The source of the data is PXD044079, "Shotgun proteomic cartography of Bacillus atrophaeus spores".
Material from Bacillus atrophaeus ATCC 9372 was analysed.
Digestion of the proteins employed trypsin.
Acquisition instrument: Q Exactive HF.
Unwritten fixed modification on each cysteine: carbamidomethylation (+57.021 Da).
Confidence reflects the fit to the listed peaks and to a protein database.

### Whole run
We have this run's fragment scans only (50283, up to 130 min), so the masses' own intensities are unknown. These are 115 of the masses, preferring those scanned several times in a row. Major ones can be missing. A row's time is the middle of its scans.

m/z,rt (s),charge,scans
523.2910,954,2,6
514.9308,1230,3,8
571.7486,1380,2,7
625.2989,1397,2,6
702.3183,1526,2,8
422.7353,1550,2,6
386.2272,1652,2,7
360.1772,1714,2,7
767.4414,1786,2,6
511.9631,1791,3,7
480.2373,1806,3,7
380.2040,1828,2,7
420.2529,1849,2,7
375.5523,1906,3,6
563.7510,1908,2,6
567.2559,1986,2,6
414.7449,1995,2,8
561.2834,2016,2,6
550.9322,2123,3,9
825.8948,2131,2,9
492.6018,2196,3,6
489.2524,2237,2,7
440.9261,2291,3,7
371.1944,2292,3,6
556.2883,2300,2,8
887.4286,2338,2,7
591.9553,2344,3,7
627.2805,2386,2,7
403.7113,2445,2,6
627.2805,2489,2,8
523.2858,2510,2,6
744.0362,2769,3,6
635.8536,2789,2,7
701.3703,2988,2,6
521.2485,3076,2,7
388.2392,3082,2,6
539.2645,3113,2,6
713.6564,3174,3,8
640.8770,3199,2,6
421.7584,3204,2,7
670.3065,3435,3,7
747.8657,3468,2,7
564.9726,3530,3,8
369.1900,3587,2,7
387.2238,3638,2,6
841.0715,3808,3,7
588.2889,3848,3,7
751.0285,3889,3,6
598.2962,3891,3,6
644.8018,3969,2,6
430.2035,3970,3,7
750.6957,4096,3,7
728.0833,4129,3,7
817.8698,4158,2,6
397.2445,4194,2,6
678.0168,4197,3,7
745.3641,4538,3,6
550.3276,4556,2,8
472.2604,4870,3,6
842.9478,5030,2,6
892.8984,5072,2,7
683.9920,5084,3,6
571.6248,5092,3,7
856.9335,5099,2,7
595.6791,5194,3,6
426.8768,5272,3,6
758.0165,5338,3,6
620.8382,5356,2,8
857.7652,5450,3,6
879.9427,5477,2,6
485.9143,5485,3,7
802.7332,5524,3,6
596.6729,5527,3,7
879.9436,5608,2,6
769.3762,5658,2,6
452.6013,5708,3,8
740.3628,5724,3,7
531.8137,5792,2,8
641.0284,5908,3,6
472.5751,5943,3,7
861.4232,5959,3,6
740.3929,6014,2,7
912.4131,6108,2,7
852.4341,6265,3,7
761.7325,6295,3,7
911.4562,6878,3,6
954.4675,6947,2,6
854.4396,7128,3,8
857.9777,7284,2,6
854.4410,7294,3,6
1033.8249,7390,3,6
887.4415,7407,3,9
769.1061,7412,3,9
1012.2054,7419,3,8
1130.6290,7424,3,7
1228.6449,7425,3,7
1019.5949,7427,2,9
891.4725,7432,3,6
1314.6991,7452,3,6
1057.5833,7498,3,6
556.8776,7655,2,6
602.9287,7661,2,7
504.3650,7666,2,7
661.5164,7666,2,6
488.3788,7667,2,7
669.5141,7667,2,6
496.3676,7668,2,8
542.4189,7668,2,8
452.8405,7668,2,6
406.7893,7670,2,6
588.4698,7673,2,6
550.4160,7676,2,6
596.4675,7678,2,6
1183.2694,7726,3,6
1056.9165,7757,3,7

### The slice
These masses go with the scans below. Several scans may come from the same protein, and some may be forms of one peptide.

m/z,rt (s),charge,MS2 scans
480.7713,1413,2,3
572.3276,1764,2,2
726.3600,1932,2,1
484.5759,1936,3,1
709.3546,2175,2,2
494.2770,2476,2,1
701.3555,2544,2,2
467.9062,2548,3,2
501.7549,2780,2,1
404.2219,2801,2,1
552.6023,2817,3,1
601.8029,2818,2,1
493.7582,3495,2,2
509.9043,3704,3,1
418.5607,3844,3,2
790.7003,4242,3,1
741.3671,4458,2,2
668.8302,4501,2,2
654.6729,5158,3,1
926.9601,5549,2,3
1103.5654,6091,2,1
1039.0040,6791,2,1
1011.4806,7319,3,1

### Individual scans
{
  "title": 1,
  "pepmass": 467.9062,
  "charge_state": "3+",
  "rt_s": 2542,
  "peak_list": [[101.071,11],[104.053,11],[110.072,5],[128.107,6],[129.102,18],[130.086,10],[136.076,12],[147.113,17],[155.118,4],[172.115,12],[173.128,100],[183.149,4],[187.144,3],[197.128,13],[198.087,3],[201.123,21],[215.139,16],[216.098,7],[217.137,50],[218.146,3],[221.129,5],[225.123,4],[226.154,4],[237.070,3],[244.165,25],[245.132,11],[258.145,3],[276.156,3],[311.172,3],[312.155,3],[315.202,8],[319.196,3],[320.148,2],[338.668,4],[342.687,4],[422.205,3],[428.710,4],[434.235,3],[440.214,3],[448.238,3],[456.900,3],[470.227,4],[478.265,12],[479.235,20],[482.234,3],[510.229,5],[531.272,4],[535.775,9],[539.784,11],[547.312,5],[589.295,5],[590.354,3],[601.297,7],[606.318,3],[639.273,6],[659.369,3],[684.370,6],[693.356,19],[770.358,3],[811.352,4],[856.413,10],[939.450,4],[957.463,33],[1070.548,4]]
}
What each peak is:
- a2, 173.128
- internal-MI-CO, 217.137
- y9, 957.463
- b2, 201.123
- y9(2+), 479.235
- y1-H2O, 129.102
- y1, 147.113
- internal-IT, 215.139
- internal-IT-H2O, 197.128
- internal-MI, 245.132
- imm M, 104.053
- y1-NH3, 130.086
- y8, 856.413
- y10(2+), 535.775
- y11(2+), 601.297
- y6, 684.370
- y5, 547.312
- imm H, 110.072
- y8(2+), 428.710
- y9-H2O, 939.450
- y9-H2O(2+), 470.227
- y6(2+), 342.687
- y10, 1070.548
- y4, 448.238
- y3, 319.196
- internal-IT-CO, 187.144
- y2, 218.146
Best hit: TVMITGDHVETAK (confident)
Source protein: P-type calcium transport ATPase (BATR1942_05620, A0ABN3ZBE9)

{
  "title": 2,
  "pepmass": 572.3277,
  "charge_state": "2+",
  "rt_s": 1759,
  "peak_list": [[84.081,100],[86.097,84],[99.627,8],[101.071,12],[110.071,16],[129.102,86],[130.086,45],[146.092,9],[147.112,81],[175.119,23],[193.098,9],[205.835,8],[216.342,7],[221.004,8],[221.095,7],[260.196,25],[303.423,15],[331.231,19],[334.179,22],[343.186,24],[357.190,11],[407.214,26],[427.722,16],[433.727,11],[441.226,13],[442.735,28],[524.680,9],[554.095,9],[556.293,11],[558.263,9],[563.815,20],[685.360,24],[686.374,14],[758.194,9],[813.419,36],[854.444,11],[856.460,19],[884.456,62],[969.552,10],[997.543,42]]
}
What each peak is:
- imm K-NH3, 84.081
- y1-H2O, 129.102
- imm L/I, 86.097
- y1, 147.112
- b8, 884.456
- y1-NH3, 130.086
- b9, 997.543
- b7, 813.419
- b8(2+), 442.735
- b7(2+), 407.214
- y2, 260.196
- b6, 685.360
- b6(2+), 343.186
- b6-H2O(2+), 334.179
- prec-NH3(2+), 563.815
- a8, 856.460
- y3, 331.231
- imm Q, 101.071
- b3, 357.190
- b8-H2O(2+), 433.727
Best hit: RAEQSLQALK (confident)
Source protein: P-type calcium transport ATPase (BATR1942_05620, A0ABN3ZBE9)

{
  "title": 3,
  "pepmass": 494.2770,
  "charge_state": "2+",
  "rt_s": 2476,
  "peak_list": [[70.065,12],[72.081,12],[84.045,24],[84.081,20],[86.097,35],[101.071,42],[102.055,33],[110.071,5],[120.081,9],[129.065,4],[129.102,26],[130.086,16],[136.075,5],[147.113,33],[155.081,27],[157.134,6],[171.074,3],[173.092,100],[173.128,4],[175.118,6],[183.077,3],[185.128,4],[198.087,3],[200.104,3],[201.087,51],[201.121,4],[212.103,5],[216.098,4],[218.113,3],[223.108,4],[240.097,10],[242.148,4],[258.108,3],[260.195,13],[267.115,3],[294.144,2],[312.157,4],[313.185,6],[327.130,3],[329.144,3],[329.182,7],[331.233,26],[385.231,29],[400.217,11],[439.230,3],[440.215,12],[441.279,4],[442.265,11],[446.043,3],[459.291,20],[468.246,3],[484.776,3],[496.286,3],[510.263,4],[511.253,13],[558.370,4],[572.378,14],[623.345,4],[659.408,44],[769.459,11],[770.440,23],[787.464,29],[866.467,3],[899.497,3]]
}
Relative to scan 2, this peptide measures about 156.10 Da lighter. Shared peaks include that scan's y1, y2 and y3. Moved by the same mass: scan 2's b3 to 201.087 (b2 here).
What each peak is:
- a2, 173.092
- b2, 201.087
- y6, 659.408
- imm Q, 101.071
- imm L/I, 86.097
- imm E, 102.055
- y1, 147.113
- y7-H2O(2+), 385.231
- y7, 787.464
- y3, 331.233
- y1-H2O, 129.102
- imm E-H2O, 84.045
- y7-NH3, 770.440
- imm K-NH3, 84.081
- y4, 459.291
- y1-NH3, 130.086
- y5, 572.378
- y2, 260.195
- b5-H2O, 511.253
- y7-H2O, 769.459
- internal-SLQA, 400.217
- y4-NH3, 442.265
- internal-EQ-H2O, 240.097
- internal-QSL, 329.182
- internal-AL-CO, 157.134
- internal-LQA, 313.185
- internal-QS, 216.098
- internal-AL, 185.128
- y4-H2O, 441.279
- internal-LQ, 242.148
- internal-SL, 201.121
- internal-SL-CO, 173.128
- b2-H2O, 183.077
- b3, 329.144
- internal-EQ, 258.108
- internal-QA, 200.104
- internal-QS-H2O, 198.087
Best hit: AEQSLQALK (confident)
Source protein: P-type calcium transport ATPase (BATR1942_05620, A0ABN3ZBE9)

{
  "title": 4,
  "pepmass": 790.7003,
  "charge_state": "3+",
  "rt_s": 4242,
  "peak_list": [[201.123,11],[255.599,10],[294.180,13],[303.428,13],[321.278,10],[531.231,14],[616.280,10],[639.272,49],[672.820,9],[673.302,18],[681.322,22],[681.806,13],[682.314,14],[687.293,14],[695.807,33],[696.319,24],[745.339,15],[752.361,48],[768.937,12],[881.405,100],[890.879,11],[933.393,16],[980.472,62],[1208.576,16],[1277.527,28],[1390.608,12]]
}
What each peak is:
- y8, 881.405
- y9, 980.472
- b10(2+), 639.272
- y7, 752.361
- b11(2+), 695.807
- b10, 1277.527
- y6, 681.322
- b5, 673.302
- y11, 1208.576
- b7, 933.393
- b12(2+), 745.339
- b11-NH3(2+), 687.293
- b8(2+), 531.231
- b11, 1390.608
Best hit: MKFHEMEQTDLVEATNTSMK (probable)
Source protein: P-type calcium transport ATPase (BATR1942_05620, A0ABN3ZBE9)

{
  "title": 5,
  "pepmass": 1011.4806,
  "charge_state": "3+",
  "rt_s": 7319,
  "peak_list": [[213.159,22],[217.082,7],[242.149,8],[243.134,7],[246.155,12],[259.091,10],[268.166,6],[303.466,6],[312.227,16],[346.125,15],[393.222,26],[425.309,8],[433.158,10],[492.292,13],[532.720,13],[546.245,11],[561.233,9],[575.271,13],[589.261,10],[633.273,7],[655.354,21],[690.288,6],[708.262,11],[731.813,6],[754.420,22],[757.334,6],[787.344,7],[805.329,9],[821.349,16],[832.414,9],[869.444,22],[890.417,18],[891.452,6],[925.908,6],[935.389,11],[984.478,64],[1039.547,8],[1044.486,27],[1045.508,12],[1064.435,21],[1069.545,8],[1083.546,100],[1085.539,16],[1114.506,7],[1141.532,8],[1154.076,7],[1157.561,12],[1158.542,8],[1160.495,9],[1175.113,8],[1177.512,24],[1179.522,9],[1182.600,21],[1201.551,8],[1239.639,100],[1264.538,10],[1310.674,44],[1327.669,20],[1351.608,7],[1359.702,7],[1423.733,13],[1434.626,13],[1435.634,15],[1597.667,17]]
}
What each peak is:
- y9, 1083.546
- y11, 1239.639
- y8, 984.478
- y12, 1310.674
- y3, 393.222
- b10, 1177.512
- y6, 754.420
- y7, 869.444
- b9, 1064.435
- y10, 1182.600
- y5, 655.354
- b7, 821.349
- internal-SEE, 346.125
- y13, 1423.733
- y4, 492.292
- y2, 246.155
- b8, 935.389
- b6, 708.262
- b11, 1264.538
- internal-EE, 259.091
- b10-NH3, 1160.495
- b5, 561.233
- y15-H2O(2+), 832.414
- internal-LAG, 242.149
- b12, 1351.608
- internal-EL, 243.134
- y21-H2O(2+), 1154.076
- internal-SE, 217.082
Best hit: IM[+15.9949]DGQM[+15.9949]LNELSSEELAGVVDDVYVFAR (confident)
Source protein: P-type calcium transport ATPase (BATR1942_05620, A0ABN3ZBE9)
Likely also present: LVVLYDSNDISLDGDLDR (2+), giving b2 213.159, b3 312.227, b4 425.309, y5 575.271, y8 890.417, y13 1434.626

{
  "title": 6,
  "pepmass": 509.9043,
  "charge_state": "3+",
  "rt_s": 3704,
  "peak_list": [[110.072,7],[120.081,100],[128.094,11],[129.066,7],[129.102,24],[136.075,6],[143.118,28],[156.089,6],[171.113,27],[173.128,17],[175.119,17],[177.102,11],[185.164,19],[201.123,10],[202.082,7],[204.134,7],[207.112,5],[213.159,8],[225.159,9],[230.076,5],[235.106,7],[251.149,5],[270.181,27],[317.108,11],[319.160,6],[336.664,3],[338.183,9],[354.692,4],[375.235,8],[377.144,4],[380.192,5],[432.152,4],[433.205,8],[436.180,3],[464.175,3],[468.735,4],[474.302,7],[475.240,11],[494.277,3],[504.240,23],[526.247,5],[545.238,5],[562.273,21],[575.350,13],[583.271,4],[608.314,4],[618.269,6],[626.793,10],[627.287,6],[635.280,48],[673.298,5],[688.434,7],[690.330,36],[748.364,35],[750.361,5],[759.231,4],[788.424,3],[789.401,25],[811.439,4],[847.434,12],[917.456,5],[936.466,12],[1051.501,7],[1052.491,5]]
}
What each peak is:
- imm F, 120.081
- y5, 690.330
- y6, 789.401
- y4, 562.273
- y1, 175.119
- y7, 936.466
- y3, 475.240
- internal-SND, 317.108
- y10(2+), 626.793
- y2, 338.183
- imm H, 110.072
- b2, 129.066
- y8, 1051.501
- y10-NH3(2+), 618.269
- imm Y, 136.075
- y8(2+), 526.247
- y5-NH3, 673.298
- internal-NDF, 377.144
- y7(2+), 468.735
- y9(2+), 583.271
- internal-FSND, 464.175
- y5-H2O(2+), 336.664
Best hit: AGFSNDFVQSHYR (confident)
Source protein: P-type calcium transport ATPase (BATR1942_05620, A0ABN3ZBE9)
Likely also present: GLVIMANDGK (2+), giving b2 171.113, y2 204.134, b3 270.181, y3 319.160, y4 433.205, y5 504.240, y6 635.280, y7 748.364, y8 847.434

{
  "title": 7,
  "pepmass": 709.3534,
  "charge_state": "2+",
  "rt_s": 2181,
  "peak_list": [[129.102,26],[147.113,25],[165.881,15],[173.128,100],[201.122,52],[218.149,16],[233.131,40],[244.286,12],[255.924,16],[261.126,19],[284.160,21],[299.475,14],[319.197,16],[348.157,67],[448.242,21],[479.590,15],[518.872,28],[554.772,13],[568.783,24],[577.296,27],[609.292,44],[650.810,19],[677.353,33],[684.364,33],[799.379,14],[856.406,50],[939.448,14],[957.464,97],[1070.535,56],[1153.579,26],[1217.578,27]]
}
Relative to scan 1, the neutral mass is about 16.00 Da heavier. Shared peaks include that scan's y1, y2, y3, y4, y6, y8, y9 and y10. Shifted by that mass, divided by the ion's charge: scan 1's y11(2+) to 609.292.
What each peak is:
- a2, 173.128
- y9, 957.464
- b3, 348.157
- y10, 1070.535
- b2, 201.122
- y8, 856.406
- y11(2+), 609.292
- internal-M[+15.9949]I-CO, 233.131
- y6, 684.364
- prec-CH4SO(2+), 677.353
- y11-CH4SO(2+), 577.296
- y11, 1217.578
- y1-H2O, 129.102
- y11-CH4SO, 1153.579
- y1, 147.113
- b3-CH4SO, 284.160
- y4, 448.242
- internal-M[+15.9949]I, 261.126
- y3, 319.197
- y2, 218.149
- y9-H2O, 939.448
- y7, 799.379
Best hit: TVM[+15.9949]ITGDHVETAK (confident)
Source protein: P-type calcium transport ATPase (BATR1942_05620, A0ABN3ZBE9)

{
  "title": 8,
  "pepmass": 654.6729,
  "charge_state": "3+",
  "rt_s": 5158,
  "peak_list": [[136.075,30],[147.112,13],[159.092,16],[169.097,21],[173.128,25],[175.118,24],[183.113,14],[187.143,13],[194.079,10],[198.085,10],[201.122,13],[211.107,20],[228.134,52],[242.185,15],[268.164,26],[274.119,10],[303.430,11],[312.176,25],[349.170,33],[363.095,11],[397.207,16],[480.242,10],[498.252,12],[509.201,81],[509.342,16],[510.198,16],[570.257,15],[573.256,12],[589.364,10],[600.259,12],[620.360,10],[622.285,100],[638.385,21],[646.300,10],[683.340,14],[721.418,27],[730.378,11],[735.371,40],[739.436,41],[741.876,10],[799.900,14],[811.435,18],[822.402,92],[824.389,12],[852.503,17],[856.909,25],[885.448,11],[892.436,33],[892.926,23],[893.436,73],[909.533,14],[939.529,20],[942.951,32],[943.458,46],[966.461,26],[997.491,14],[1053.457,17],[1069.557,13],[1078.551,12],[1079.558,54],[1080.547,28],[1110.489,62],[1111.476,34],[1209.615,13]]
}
What each peak is:
- y5, 622.285
- y7, 822.402
- y4, 509.201
- y8, 893.436
- y10, 1110.489
- b7, 739.436
- y6, 735.371
- y3, 349.170
- b7-H2O, 721.418
- internal-PAV, 268.164
- internal-SI-CO, 173.128
- internal-PA, 169.097
- b6, 638.385
- y9, 1053.457
- b5, 509.342
- internal-PAVE, 397.207
- b2, 242.185
- b9, 909.533
- internal-SI-H2O, 183.113
- internal-SI, 201.122
- b10, 1069.557
- y1, 147.112
- b12-H2O, 1209.615
- internal-PAVET, 498.252
- internal-CSD, 363.095
- internal-IC, 274.119
Best hit: KLPAVETLGCASIICSDK (confident)
Source protein: P-type calcium transport ATPase (BATR1942_05620, A0ABN3ZBE9)

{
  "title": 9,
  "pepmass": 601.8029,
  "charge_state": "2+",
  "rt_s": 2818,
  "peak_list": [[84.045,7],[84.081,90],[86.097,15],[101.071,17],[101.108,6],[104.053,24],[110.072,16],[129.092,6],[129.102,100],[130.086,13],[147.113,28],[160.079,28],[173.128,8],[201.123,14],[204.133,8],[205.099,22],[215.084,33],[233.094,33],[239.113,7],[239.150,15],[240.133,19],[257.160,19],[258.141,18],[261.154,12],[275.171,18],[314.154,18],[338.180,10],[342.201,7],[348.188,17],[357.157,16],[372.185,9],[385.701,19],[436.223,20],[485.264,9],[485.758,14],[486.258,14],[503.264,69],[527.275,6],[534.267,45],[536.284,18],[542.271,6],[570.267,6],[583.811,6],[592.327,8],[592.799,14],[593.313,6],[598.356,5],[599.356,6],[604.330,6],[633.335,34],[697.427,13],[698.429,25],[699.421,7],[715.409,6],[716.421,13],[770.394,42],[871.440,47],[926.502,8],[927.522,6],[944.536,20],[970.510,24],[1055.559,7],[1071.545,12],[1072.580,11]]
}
What each peak is:
- y1-H2O, 129.102
- imm K-NH3, 84.081
- y8, 871.440
- y5, 534.267
- y7, 770.394
- y6, 633.335
- b2, 233.094
- b2-H2O, 215.084
- y1, 147.113
- y9, 970.510
- imm M, 104.053
- a2, 205.099
- y8(2+), 436.223
- y7(2+), 385.701
- b3-H2O, 314.154
- y10(2+), 536.284
- y4, 348.188
- imm H, 110.072
- y9(2+), 485.758
- y9(2+)+i, 486.258
- internal-TV, 201.123
- prec-H2O(2+), 592.799
- y1-NH3, 130.086
- y10, 1071.545
- y3, 261.154
- internal-VTH, 338.180
- y2, 204.133
- internal-TV-CO, 173.128
- internal-TH, 239.113
- b5, 570.267
- y10-H2O(2+), 527.275
- a5, 542.271
- imm K, 101.108
Best hit: MTVTHVWSGGK (confident)
Source protein: P-type calcium transport ATPase (BATR1942_05620, A0ABN3ZBE9)
Likely also present: KQDIIVPMQK (2+), giving b2 257.160, y2 275.171, b3 372.185, y4 503.264, b5 598.356, b6 697.427

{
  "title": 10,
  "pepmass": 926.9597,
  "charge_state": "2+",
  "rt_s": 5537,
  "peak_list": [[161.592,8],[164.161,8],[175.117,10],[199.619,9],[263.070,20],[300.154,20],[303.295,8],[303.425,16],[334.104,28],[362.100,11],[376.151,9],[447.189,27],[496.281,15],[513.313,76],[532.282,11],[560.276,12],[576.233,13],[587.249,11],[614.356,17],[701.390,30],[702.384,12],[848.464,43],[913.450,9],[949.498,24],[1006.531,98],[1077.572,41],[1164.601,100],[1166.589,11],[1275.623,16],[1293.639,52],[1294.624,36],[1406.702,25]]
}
What each peak is:
- y11, 1164.601
- y9, 1006.531
- y4, 513.313
- y12, 1293.639
- y7, 848.464
- y10, 1077.572
- y6, 701.390
- internal-ADM[+15.9949], 334.104
- b4, 447.189
- y13, 1406.702
- y8, 949.498
- internal-DM[+15.9949], 263.070
- b3, 300.154
- y5, 614.356
- y12-H2O, 1275.623
- y4-NH3, 496.281
- b5, 560.276
- a5, 532.282
- y1, 175.117
- internal-DM[+15.9949]L, 376.151
Best hit: IADM[+15.9949]LESAGTFSTPLQR (confident)
Source protein: P-type calcium transport ATPase (BATR1942_05620, A0ABN3ZBE9)

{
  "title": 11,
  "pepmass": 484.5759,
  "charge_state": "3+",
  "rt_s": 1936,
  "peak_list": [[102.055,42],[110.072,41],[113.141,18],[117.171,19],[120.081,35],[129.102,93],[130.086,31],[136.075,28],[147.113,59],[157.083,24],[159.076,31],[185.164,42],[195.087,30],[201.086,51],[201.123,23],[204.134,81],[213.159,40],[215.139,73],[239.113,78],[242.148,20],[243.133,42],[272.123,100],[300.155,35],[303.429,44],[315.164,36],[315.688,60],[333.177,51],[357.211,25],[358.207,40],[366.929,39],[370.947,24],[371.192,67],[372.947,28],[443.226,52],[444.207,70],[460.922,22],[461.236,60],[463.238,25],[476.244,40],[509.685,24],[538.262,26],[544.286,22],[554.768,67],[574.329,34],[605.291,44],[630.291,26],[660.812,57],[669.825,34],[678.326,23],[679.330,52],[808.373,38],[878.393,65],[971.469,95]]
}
What each peak is:
- y9, 971.469
- y1-H2O, 129.102
- y2, 204.134
- internal-TH, 239.113
- a2, 215.139
- y4-NH3, 444.207
- internal-ELQ, 371.192
- y10(2+), 554.768
- b8, 878.393
- y4, 461.236
- y1, 147.113
- y12-H2O(2+), 660.812
- y4-H2O, 443.226
- y3, 333.177
- y11(2+), 605.291
- imm E, 102.055
- b2, 243.133
- imm H, 110.072
- y3-H2O, 315.164
- y5, 574.329
- y12(2+), 669.825
- y1-NH3, 130.086
- internal-HG, 195.087
- b5, 538.262
- b4-H2O, 463.238
- internal-LQ, 242.148
Best hit: LETHGPNELQEGK (confident)
Source protein: P-type calcium transport ATPase (BATR1942_05620, A0ABN3ZBE9)

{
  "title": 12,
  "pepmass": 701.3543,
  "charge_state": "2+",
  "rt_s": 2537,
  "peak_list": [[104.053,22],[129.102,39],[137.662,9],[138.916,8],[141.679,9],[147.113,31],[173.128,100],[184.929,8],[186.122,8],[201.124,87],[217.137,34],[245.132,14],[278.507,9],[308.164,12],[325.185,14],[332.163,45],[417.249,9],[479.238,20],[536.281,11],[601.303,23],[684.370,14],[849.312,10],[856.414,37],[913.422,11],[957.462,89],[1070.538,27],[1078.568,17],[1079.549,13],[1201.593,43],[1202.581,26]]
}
The same neutral mass as scan 1, at another charge and at about the same time. Recurring here: scan 1's b2, y1, y6, y8, y9, y9(2+), y10 and y11(2+).
What each peak is:
- a2, 173.128
- y9, 957.462
- b2, 201.124
- b3, 332.163
- y11, 1201.593
- y1-H2O, 129.102
- y8, 856.414
- internal-MI-CO, 217.137
- y1, 147.113
- y10, 1070.538
- y11(2+), 601.303
- imm M, 104.053
- y9(2+), 479.238
- internal-MI, 245.132
- y6, 684.370
Best hit: TVMITGDHVETAK (confident)
Source protein: P-type calcium transport ATPase (BATR1942_05620, A0ABN3ZBE9)

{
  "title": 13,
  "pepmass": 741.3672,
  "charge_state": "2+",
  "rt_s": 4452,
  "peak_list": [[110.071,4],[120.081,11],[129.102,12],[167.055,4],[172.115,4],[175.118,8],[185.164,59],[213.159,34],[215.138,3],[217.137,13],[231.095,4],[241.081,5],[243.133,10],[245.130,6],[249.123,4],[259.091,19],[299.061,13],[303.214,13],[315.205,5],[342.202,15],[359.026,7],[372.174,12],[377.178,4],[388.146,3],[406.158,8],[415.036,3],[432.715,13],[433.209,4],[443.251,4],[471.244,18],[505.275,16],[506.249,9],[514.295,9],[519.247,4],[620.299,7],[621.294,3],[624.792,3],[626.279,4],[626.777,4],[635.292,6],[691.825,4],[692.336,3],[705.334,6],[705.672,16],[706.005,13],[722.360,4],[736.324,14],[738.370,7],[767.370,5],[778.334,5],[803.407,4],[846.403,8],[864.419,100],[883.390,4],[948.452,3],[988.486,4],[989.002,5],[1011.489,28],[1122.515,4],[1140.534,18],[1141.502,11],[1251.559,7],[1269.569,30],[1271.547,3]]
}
What each peak is:
- y7, 864.419
- a2, 185.164
- b2, 213.159
- y10, 1269.569
- y8, 1011.489
- internal-EE, 259.091
- b4, 471.244
- y9, 1140.534
- y4, 505.275
- b3, 342.202
- y7(2+), 432.715
- y2, 303.214
- y1-H2O, 129.102
- internal-IEE, 372.174
- imm F, 120.081
- internal-IE, 243.133
- y8(2+), 506.249
- internal-EEF, 406.158
- y7-H2O, 846.403
- y10-H2O, 1251.559
- y5, 620.299
- y10(2+), 635.292
- internal-FP, 245.130
- internal-EE-H2O, 241.081
- y6, 767.370
- y10-NH3(2+), 626.777
- a4, 443.251
- y11(2+), 691.825
- y10-H2O(2+), 626.279
- y9-H2O, 1122.515
- internal-IEEF, 519.247
- internal-IE-CO, 215.138
Best hit: VIEEFPFDSDRK (confident)
Source protein: P-type calcium transport ATPase (BATR1942_05620, A0ABN3ZBE9)

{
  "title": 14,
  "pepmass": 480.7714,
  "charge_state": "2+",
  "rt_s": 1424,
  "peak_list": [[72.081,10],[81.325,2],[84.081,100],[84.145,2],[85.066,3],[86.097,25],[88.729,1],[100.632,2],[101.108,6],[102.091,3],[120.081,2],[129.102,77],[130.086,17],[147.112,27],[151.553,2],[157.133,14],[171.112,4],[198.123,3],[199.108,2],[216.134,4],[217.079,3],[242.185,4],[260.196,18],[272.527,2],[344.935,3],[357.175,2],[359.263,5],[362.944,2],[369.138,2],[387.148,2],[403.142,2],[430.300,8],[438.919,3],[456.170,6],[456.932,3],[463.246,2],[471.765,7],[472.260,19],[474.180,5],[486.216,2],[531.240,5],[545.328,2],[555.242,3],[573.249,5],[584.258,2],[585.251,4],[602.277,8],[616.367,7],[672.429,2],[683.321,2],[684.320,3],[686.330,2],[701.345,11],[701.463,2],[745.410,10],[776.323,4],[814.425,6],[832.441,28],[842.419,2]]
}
What each peak is:
- imm K-NH3, 84.081
- y1-H2O, 129.102
- y8, 832.441
- y1, 147.112
- imm L/I, 86.097
- prec-NH3(2+), 472.260
- y2, 260.196
- y1-NH3, 130.086
- b7, 701.345
- imm V, 72.081
- y7, 745.410
- y4, 430.300
- b6, 602.277
- prec-H2O(2+), 471.765
- y6, 616.367
- a1, 101.108
- b8, 814.425
- y3, 359.263
- b5, 531.240
- internal-AV, 171.112
- b6-NH3, 585.251
- y2-H2O, 242.185
- b2, 216.134
- b2-H2O, 198.123
- b7-NH3, 684.320
- internal-EADA, 387.148
- b2-NH3, 199.108
- internal-ADAV, 357.175
- y5, 545.328
- internal-SEAD, 403.142
Best hit: KSEADAVLK (confident)
Source protein: P-type calcium transport ATPase (BATR1942_05620, A0ABN3ZBE9)

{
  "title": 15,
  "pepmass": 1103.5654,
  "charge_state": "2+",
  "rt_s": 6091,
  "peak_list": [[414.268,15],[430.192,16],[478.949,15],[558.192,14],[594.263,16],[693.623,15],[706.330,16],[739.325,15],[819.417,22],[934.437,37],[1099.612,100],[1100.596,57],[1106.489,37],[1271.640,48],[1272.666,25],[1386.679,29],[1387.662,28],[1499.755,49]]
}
What each peak is:
- y11, 1099.612
- y15, 1499.755
- y13, 1271.640
- b8, 934.437
- b10, 1106.489
- y14, 1386.679
- b7, 819.417
- b6, 706.330
- b4, 430.192
Best hit: KDGEYILDGDPTEGALLTAAR picked at isotope +1 (probable)
Source protein: P-type calcium transport ATPase (BATR1942_05620, A0ABN3ZBE9)

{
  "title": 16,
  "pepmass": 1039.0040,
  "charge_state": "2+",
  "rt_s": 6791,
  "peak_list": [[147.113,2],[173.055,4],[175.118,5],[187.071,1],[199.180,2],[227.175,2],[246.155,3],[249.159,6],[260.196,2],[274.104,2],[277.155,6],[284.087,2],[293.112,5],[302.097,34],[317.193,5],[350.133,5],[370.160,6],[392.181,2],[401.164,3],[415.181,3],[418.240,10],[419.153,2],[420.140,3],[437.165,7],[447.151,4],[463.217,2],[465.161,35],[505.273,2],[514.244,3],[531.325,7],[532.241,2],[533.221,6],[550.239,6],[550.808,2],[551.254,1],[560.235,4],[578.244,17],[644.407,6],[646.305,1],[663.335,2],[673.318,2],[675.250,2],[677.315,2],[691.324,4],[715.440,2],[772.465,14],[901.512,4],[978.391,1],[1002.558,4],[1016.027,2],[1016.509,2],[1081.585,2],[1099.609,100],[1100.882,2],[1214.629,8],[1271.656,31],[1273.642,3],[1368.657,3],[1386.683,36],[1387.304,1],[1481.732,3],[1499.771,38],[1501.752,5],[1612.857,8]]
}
What each peak is:
- y11, 1099.609
- y15, 1499.771
- y14, 1386.683
- b4, 465.161
- b3, 302.097
- y13, 1271.656
- b5, 578.244
- y8, 772.465
- y4, 418.240
- y12, 1214.629
- y16, 1612.857
- y5, 531.325
- a4, 437.165
- internal-YI-CO, 249.159
- y6, 644.407
- internal-YI, 277.155
- y1, 175.118
- internal-GEY, 350.133
- internal-EY, 293.112
- y3, 317.193
- y9, 901.512
- b4-H2O, 447.151
- b2, 173.055
- b6, 691.324
- y10, 1002.558
- b5-H2O, 560.235
- y2, 246.155
- internal-LDGD, 401.164
- y7, 715.440
- internal-IL, 227.175
- internal-IL-CO, 199.180
- b6-H2O, 673.318
- internal-GEYI, 463.217
- a6, 663.335
- b3-H2O, 284.087
- a3, 274.104
- internal-GE, 187.071
Best hit: DGEYILDGDPTEGALLTAAR (confident)
Source protein: P-type calcium transport ATPase (BATR1942_05620, A0ABN3ZBE9)

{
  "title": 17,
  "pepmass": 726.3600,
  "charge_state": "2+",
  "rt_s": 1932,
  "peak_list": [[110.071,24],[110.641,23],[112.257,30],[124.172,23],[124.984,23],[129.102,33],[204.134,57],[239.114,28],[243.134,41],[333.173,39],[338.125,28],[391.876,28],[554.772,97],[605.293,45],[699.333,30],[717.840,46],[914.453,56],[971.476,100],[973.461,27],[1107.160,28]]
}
Same neutral mass as scan 11, at another charge and at about the same time. Shared peaks include scan 11's b2, y2, y3, y9, y10(2+) and y11(2+).
What each peak is:
- y9, 971.476
- y10(2+), 554.772
- y2, 204.134
- y8, 914.453
- prec-NH3(2+), 717.840
- y11(2+), 605.293
- b2, 243.134
- y3, 333.173
- y1-H2O, 129.102
- internal-TH, 239.114
- b9-H2O, 973.461
- imm H, 110.071
Best hit: LETHGPNELQEGK (confident)
Source protein: P-type calcium transport ATPase (BATR1942_05620, A0ABN3ZBE9)

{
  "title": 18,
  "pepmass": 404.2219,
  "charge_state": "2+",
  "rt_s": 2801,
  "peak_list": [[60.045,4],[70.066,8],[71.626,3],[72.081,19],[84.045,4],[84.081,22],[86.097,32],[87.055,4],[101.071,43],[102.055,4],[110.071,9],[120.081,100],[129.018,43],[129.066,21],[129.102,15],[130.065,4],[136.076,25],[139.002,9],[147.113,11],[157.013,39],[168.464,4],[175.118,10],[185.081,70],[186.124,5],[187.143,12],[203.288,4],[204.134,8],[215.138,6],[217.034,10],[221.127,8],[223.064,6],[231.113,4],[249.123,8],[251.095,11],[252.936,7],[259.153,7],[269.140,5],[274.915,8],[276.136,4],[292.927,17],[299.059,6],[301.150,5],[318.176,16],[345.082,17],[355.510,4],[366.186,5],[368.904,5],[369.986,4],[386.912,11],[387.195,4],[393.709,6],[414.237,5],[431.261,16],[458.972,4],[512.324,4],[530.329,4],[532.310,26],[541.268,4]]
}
What each peak is:
- imm F, 120.081
- a2, 101.071
- imm L/I, 86.097
- y5, 532.310
- imm K-NH3, 84.081
- b2, 129.066
- y4, 431.261
- y3, 318.176
- y1-H2O, 129.102
- y1, 147.113
- y2, 204.134
- y3-NH3, 301.150
- y4-NH3, 414.237
- y2-H2O, 186.124
- imm N, 87.055
- b3, 276.136
Best hit: GAFTLNGK (confident)
Source protein: P-type calcium transport ATPase (BATR1942_05620, A0ABN3ZBE9)

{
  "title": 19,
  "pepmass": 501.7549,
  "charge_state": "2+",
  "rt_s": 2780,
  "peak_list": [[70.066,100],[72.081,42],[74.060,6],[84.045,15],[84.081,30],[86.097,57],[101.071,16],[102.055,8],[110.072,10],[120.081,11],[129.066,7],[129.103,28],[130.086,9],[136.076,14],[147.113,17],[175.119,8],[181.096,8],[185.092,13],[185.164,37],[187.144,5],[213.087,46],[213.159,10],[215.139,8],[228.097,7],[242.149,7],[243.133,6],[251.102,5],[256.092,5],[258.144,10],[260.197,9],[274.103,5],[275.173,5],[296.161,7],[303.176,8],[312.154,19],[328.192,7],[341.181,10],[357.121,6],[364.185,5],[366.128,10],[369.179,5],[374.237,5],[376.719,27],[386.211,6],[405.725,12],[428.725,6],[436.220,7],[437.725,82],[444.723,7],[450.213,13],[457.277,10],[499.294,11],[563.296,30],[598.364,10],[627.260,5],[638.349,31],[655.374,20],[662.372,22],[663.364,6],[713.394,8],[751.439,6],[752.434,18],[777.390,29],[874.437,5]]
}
What each peak is:
- imm P, 70.066
- y7(2+), 437.725
- imm L/I, 86.097
- internal-PD, 213.087
- imm V, 72.081
- internal-VL-CO, 185.164
- y4, 563.296
- y6, 777.390
- y5, 662.372
- internal-PDV, 312.154
- a2, 101.071
- imm Q-NH3, 84.045
- y3, 450.213
- internal-PD-CO, 185.092
- y7-CH4SO(2+), 405.725
- y4-CH4SO, 499.294
- internal-VL, 213.159
- y5-CH4SO, 598.364
- y6-CH4SO, 713.394
- y1, 175.119
- y2, 303.176
- b2, 129.066
- y3-CH4SO, 386.211
- y7-H2O(2+), 428.725
- y7, 874.437
Best hit: GAPDVLM[+15.9949]QR (confident)
Source protein: P-type calcium transport ATPase (BATR1942_05620, A0ABN3ZBE9)

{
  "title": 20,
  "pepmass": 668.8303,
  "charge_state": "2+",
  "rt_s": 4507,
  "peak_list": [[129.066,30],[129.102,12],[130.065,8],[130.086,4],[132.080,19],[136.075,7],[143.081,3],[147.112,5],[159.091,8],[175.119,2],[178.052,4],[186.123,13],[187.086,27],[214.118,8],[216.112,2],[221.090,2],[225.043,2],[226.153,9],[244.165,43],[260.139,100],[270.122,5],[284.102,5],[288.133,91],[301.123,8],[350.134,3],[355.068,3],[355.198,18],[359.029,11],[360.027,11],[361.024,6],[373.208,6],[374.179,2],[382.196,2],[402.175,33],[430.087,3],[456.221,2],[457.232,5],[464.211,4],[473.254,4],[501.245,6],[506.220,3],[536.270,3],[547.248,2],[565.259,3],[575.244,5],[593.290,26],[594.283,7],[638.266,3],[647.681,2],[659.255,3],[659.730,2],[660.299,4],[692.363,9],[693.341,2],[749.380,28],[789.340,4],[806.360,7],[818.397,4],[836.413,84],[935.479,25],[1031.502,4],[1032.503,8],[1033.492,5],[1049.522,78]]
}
What each peak is:
- a2, 260.139
- b2, 288.133
- y8, 836.413
- y10, 1049.522
- y2, 244.165
- b3, 402.175
- y7, 749.380
- y5, 593.290
- y9, 935.479
- y3-H2O, 355.198
- internal-NV-CO, 186.123
- y1-H2O, 129.102
- y2-H2O, 226.153
- y6, 692.363
- y10-NH3, 1032.503
- imm W, 159.091
- internal-NV, 214.118
- imm Y, 136.075
- b4, 501.245
- y3, 373.208
- y1, 147.112
- b2-H2O, 270.122
- y8-H2O, 818.397
- y1-NH3, 130.086
- y4, 536.270
- internal-GYE, 350.134
- a3, 374.179
- internal-GY, 221.090
Best hit: TWNVSGVGYEPK (confident)
Source protein: P-type calcium transport ATPase (BATR1942_05620, A0ABN3ZBE9)

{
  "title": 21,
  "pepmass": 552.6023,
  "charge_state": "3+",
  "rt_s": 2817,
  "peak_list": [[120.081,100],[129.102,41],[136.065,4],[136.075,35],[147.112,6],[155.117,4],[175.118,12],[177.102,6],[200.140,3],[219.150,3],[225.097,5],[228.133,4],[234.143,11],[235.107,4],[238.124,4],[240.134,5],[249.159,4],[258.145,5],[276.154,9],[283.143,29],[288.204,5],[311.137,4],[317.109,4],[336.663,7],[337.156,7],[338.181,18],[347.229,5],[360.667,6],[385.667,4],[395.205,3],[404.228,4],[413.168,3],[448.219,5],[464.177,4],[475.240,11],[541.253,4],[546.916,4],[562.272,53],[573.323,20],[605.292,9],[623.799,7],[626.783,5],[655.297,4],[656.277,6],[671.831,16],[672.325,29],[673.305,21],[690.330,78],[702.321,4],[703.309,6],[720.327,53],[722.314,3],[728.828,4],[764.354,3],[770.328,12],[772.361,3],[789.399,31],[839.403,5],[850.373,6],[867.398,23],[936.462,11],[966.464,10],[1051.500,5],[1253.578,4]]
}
Against scan 6, the neutral mass is about 128.09 Da heavier. Recurring here: that scan's y2, y3, y4, y5, y6, y7, y8 and y10(2+).
What each peak is:
- b3-H2O(2+), 120.081
- y5, 690.330
- y4, 562.272
- b7, 720.327
- imm Y, 136.075
- y6, 789.399
- y5-H2O, 672.325
- b8, 867.398
- y5-NH3, 673.305
- y2, 338.181
- y1, 175.118
- y3, 475.240
- y7, 936.462
- b9, 966.464
- y5-NH3(2+), 337.156
- y5-H2O(2+), 336.663
- b8-NH3, 850.373
- b7(2+), 360.667
- b7-NH3, 703.309
- b3-NH3, 240.134
- y10(2+), 626.783
- internal-SH, 225.097
- a8, 839.403
- y8, 1051.500
- y12(2+), 728.828
- internal-FSND, 464.177
- y3(2+), 238.124
- b4, 404.228
- internal-SND, 317.109
- internal-FS, 235.107
- b7-H2O, 702.321
- internal-VQ, 228.133
- b2, 200.140
- y6(2+), 395.205
- y13(2+), 764.354
Best hit: KAGFSNDFVQSHYR (confident)
Source protein: P-type calcium transport ATPase (BATR1942_05620, A0ABN3ZBE9)

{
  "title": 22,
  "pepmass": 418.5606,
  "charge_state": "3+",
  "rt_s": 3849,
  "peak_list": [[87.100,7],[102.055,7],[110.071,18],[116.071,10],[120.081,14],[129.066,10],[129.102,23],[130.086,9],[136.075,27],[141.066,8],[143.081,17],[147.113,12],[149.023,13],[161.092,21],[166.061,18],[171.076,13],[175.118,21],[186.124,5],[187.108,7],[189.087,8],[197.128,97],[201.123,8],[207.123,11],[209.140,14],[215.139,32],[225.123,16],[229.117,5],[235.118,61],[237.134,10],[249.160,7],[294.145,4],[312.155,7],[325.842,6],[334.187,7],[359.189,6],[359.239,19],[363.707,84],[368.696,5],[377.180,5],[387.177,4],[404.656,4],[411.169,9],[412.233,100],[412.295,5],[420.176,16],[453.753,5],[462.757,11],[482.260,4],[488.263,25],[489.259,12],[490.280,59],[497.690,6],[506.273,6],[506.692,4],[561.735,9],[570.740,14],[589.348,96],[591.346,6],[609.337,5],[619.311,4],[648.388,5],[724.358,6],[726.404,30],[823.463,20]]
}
What each peak is:
- y7(2+), 412.233
- y5, 589.348
- y6(2+), 363.707
- internal-PH, 235.118
- y4, 490.280
- a2, 215.139
- y6, 726.404
- y1, 175.118
- internal-ST-CO, 161.092
- y7, 823.463
- y3, 359.239
- imm H, 110.071
- b2-H2O, 225.123
- internal-HV-CO, 209.140
- internal-ST-H2O, 171.076
- internal-PH-CO, 207.123
- y8(2+), 462.757
- internal-HV, 237.134
- internal-ST, 189.087
- internal-LS, 201.123
- a1, 102.055
- internal-PHV, 334.187
- b3-H2O, 312.155
- y9(2+), 506.273
- y8-H2O(2+), 453.753
Best hit: ELSTPHVMALR (confident)
Source protein: P-type calcium transport ATPase (BATR1942_05620, A0ABN3ZBE9)

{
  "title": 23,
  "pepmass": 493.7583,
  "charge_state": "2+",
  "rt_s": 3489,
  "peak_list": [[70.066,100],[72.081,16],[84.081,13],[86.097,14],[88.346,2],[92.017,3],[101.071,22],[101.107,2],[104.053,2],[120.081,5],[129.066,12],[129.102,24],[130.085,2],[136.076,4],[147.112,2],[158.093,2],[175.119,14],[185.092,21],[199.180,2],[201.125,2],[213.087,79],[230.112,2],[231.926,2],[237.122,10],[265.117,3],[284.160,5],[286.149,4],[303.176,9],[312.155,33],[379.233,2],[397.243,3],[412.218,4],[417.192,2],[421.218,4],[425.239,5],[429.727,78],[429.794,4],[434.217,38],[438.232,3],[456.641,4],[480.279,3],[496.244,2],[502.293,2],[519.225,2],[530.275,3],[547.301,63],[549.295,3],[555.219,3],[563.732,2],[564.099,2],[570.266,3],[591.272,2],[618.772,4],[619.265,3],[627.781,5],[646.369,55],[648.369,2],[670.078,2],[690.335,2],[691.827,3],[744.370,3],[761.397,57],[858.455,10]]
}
Against scan 19, the neutral mass is about 15.99 Da lighter. The peaks in common include that scan's b2, y1 and y2. Moved by the same mass: scan 19's y3 to 434.217, y4 to 547.301, y5 to 646.369, y6 to 761.397, y7 to 858.455.
What each peak is:
- imm P, 70.066
- internal-PD, 213.087
- y7(2+), 429.727
- y4, 547.301
- y6, 761.397
- y5, 646.369
- y3, 434.217
- internal-PDV, 312.155
- a2, 101.071
- internal-PD-CO, 185.092
- imm V, 72.081
- imm L/I, 86.097
- y1, 175.119
- b2, 129.066
- y7, 858.455
- y2, 303.176
- internal-PDVL, 425.239
- y7-NH3(2+), 421.218
- y2-NH3, 286.149
- y4-NH3, 530.275
- y6-NH3, 744.370
- y1-NH3, 158.093
- y3-NH3, 417.192
- imm M, 104.053
Best hit: GAPDVLMQR (confident)
Source protein: P-type calcium transport ATPase (BATR1942_05620, A0ABN3ZBE9)

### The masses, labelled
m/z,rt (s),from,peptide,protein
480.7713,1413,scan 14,KSEADAVLK,P-type calcium transport ATPase (A0ABN3ZBE9)
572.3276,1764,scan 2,RAEQSLQALK,P-type calcium transport ATPase (A0ABN3ZBE9)
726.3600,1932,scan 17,LETHGPNELQEGK,P-type calcium transport ATPase (A0ABN3ZBE9)
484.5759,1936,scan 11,LETHGPNELQEGK,P-type calcium transport ATPase (A0ABN3ZBE9)
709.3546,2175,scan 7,TVM[+15.9949]ITGDHVETAK,P-type calcium transport ATPase (A0ABN3ZBE9)
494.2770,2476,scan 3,AEQSLQALK,P-type calcium transport ATPase (A0ABN3ZBE9)
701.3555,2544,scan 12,TVMITGDHVETAK,P-type calcium transport ATPase (A0ABN3ZBE9)
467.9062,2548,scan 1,TVMITGDHVETAK,P-type calcium transport ATPase (A0ABN3ZBE9)
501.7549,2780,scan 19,GAPDVLM[+15.9949]QR,P-type calcium transport ATPase (A0ABN3ZBE9)
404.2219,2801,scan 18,GAFTLNGK,P-type calcium transport ATPase (A0ABN3ZBE9)
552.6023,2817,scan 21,KAGFSNDFVQSHYR,P-type calcium transport ATPase (A0ABN3ZBE9)
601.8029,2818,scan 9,MTVTHVWSGGK,P-type calcium transport ATPase (A0ABN3ZBE9)
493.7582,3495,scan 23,GAPDVLMQR,P-type calcium transport ATPase (A0ABN3ZBE9)
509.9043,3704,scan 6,AGFSNDFVQSHYR,P-type calcium transport ATPase (A0ABN3ZBE9)
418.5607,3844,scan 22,ELSTPHVMALR,P-type calcium transport ATPase (A0ABN3ZBE9)
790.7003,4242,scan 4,MKFHEMEQTDLVEATNTSMK,P-type calcium transport ATPase (A0ABN3ZBE9)
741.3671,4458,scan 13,VIEEFPFDSDRK,P-type calcium transport ATPase (A0ABN3ZBE9)
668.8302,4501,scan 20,TWNVSGVGYEPK,P-type calcium transport ATPase (A0ABN3ZBE9)
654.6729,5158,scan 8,KLPAVETLGCASIICSDK,P-type calcium transport ATPase (A0ABN3ZBE9)
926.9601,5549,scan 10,IADM[+15.9949]LESAGTFSTPLQR,P-type calcium transport ATPase (A0ABN3ZBE9)
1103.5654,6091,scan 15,KDGEYILDGDPTEGALLTAAR picked at isotope +1,P-type calcium transport ATPase (A0ABN3ZBE9)
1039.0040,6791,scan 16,DGEYILDGDPTEGALLTAAR,P-type calcium transport ATPase (A0ABN3ZBE9)
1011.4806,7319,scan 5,IM[+15.9949]DGQM[+15.9949]LNELSSEELAGVVDDVYVFAR,P-type calcium transport ATPase (A0ABN3ZBE9)

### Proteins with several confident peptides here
- Scans 1, 2, 3, 4, 5, 6, 7, 8, 9, 10, 11, 12, 13, 14, 15, 16, 17, 18, 19, 20, 21, 22 and 23: 19 peptides of P-type calcium transport ATPase (BATR1942_05620, A0ABN3ZBE9). These scans cover residues 1-20, 32-44, 100-120, 220-236, 310-327, 336-366, 394-440, 459-467, 485-493, 555-567 and 582-608 of its 890 residues.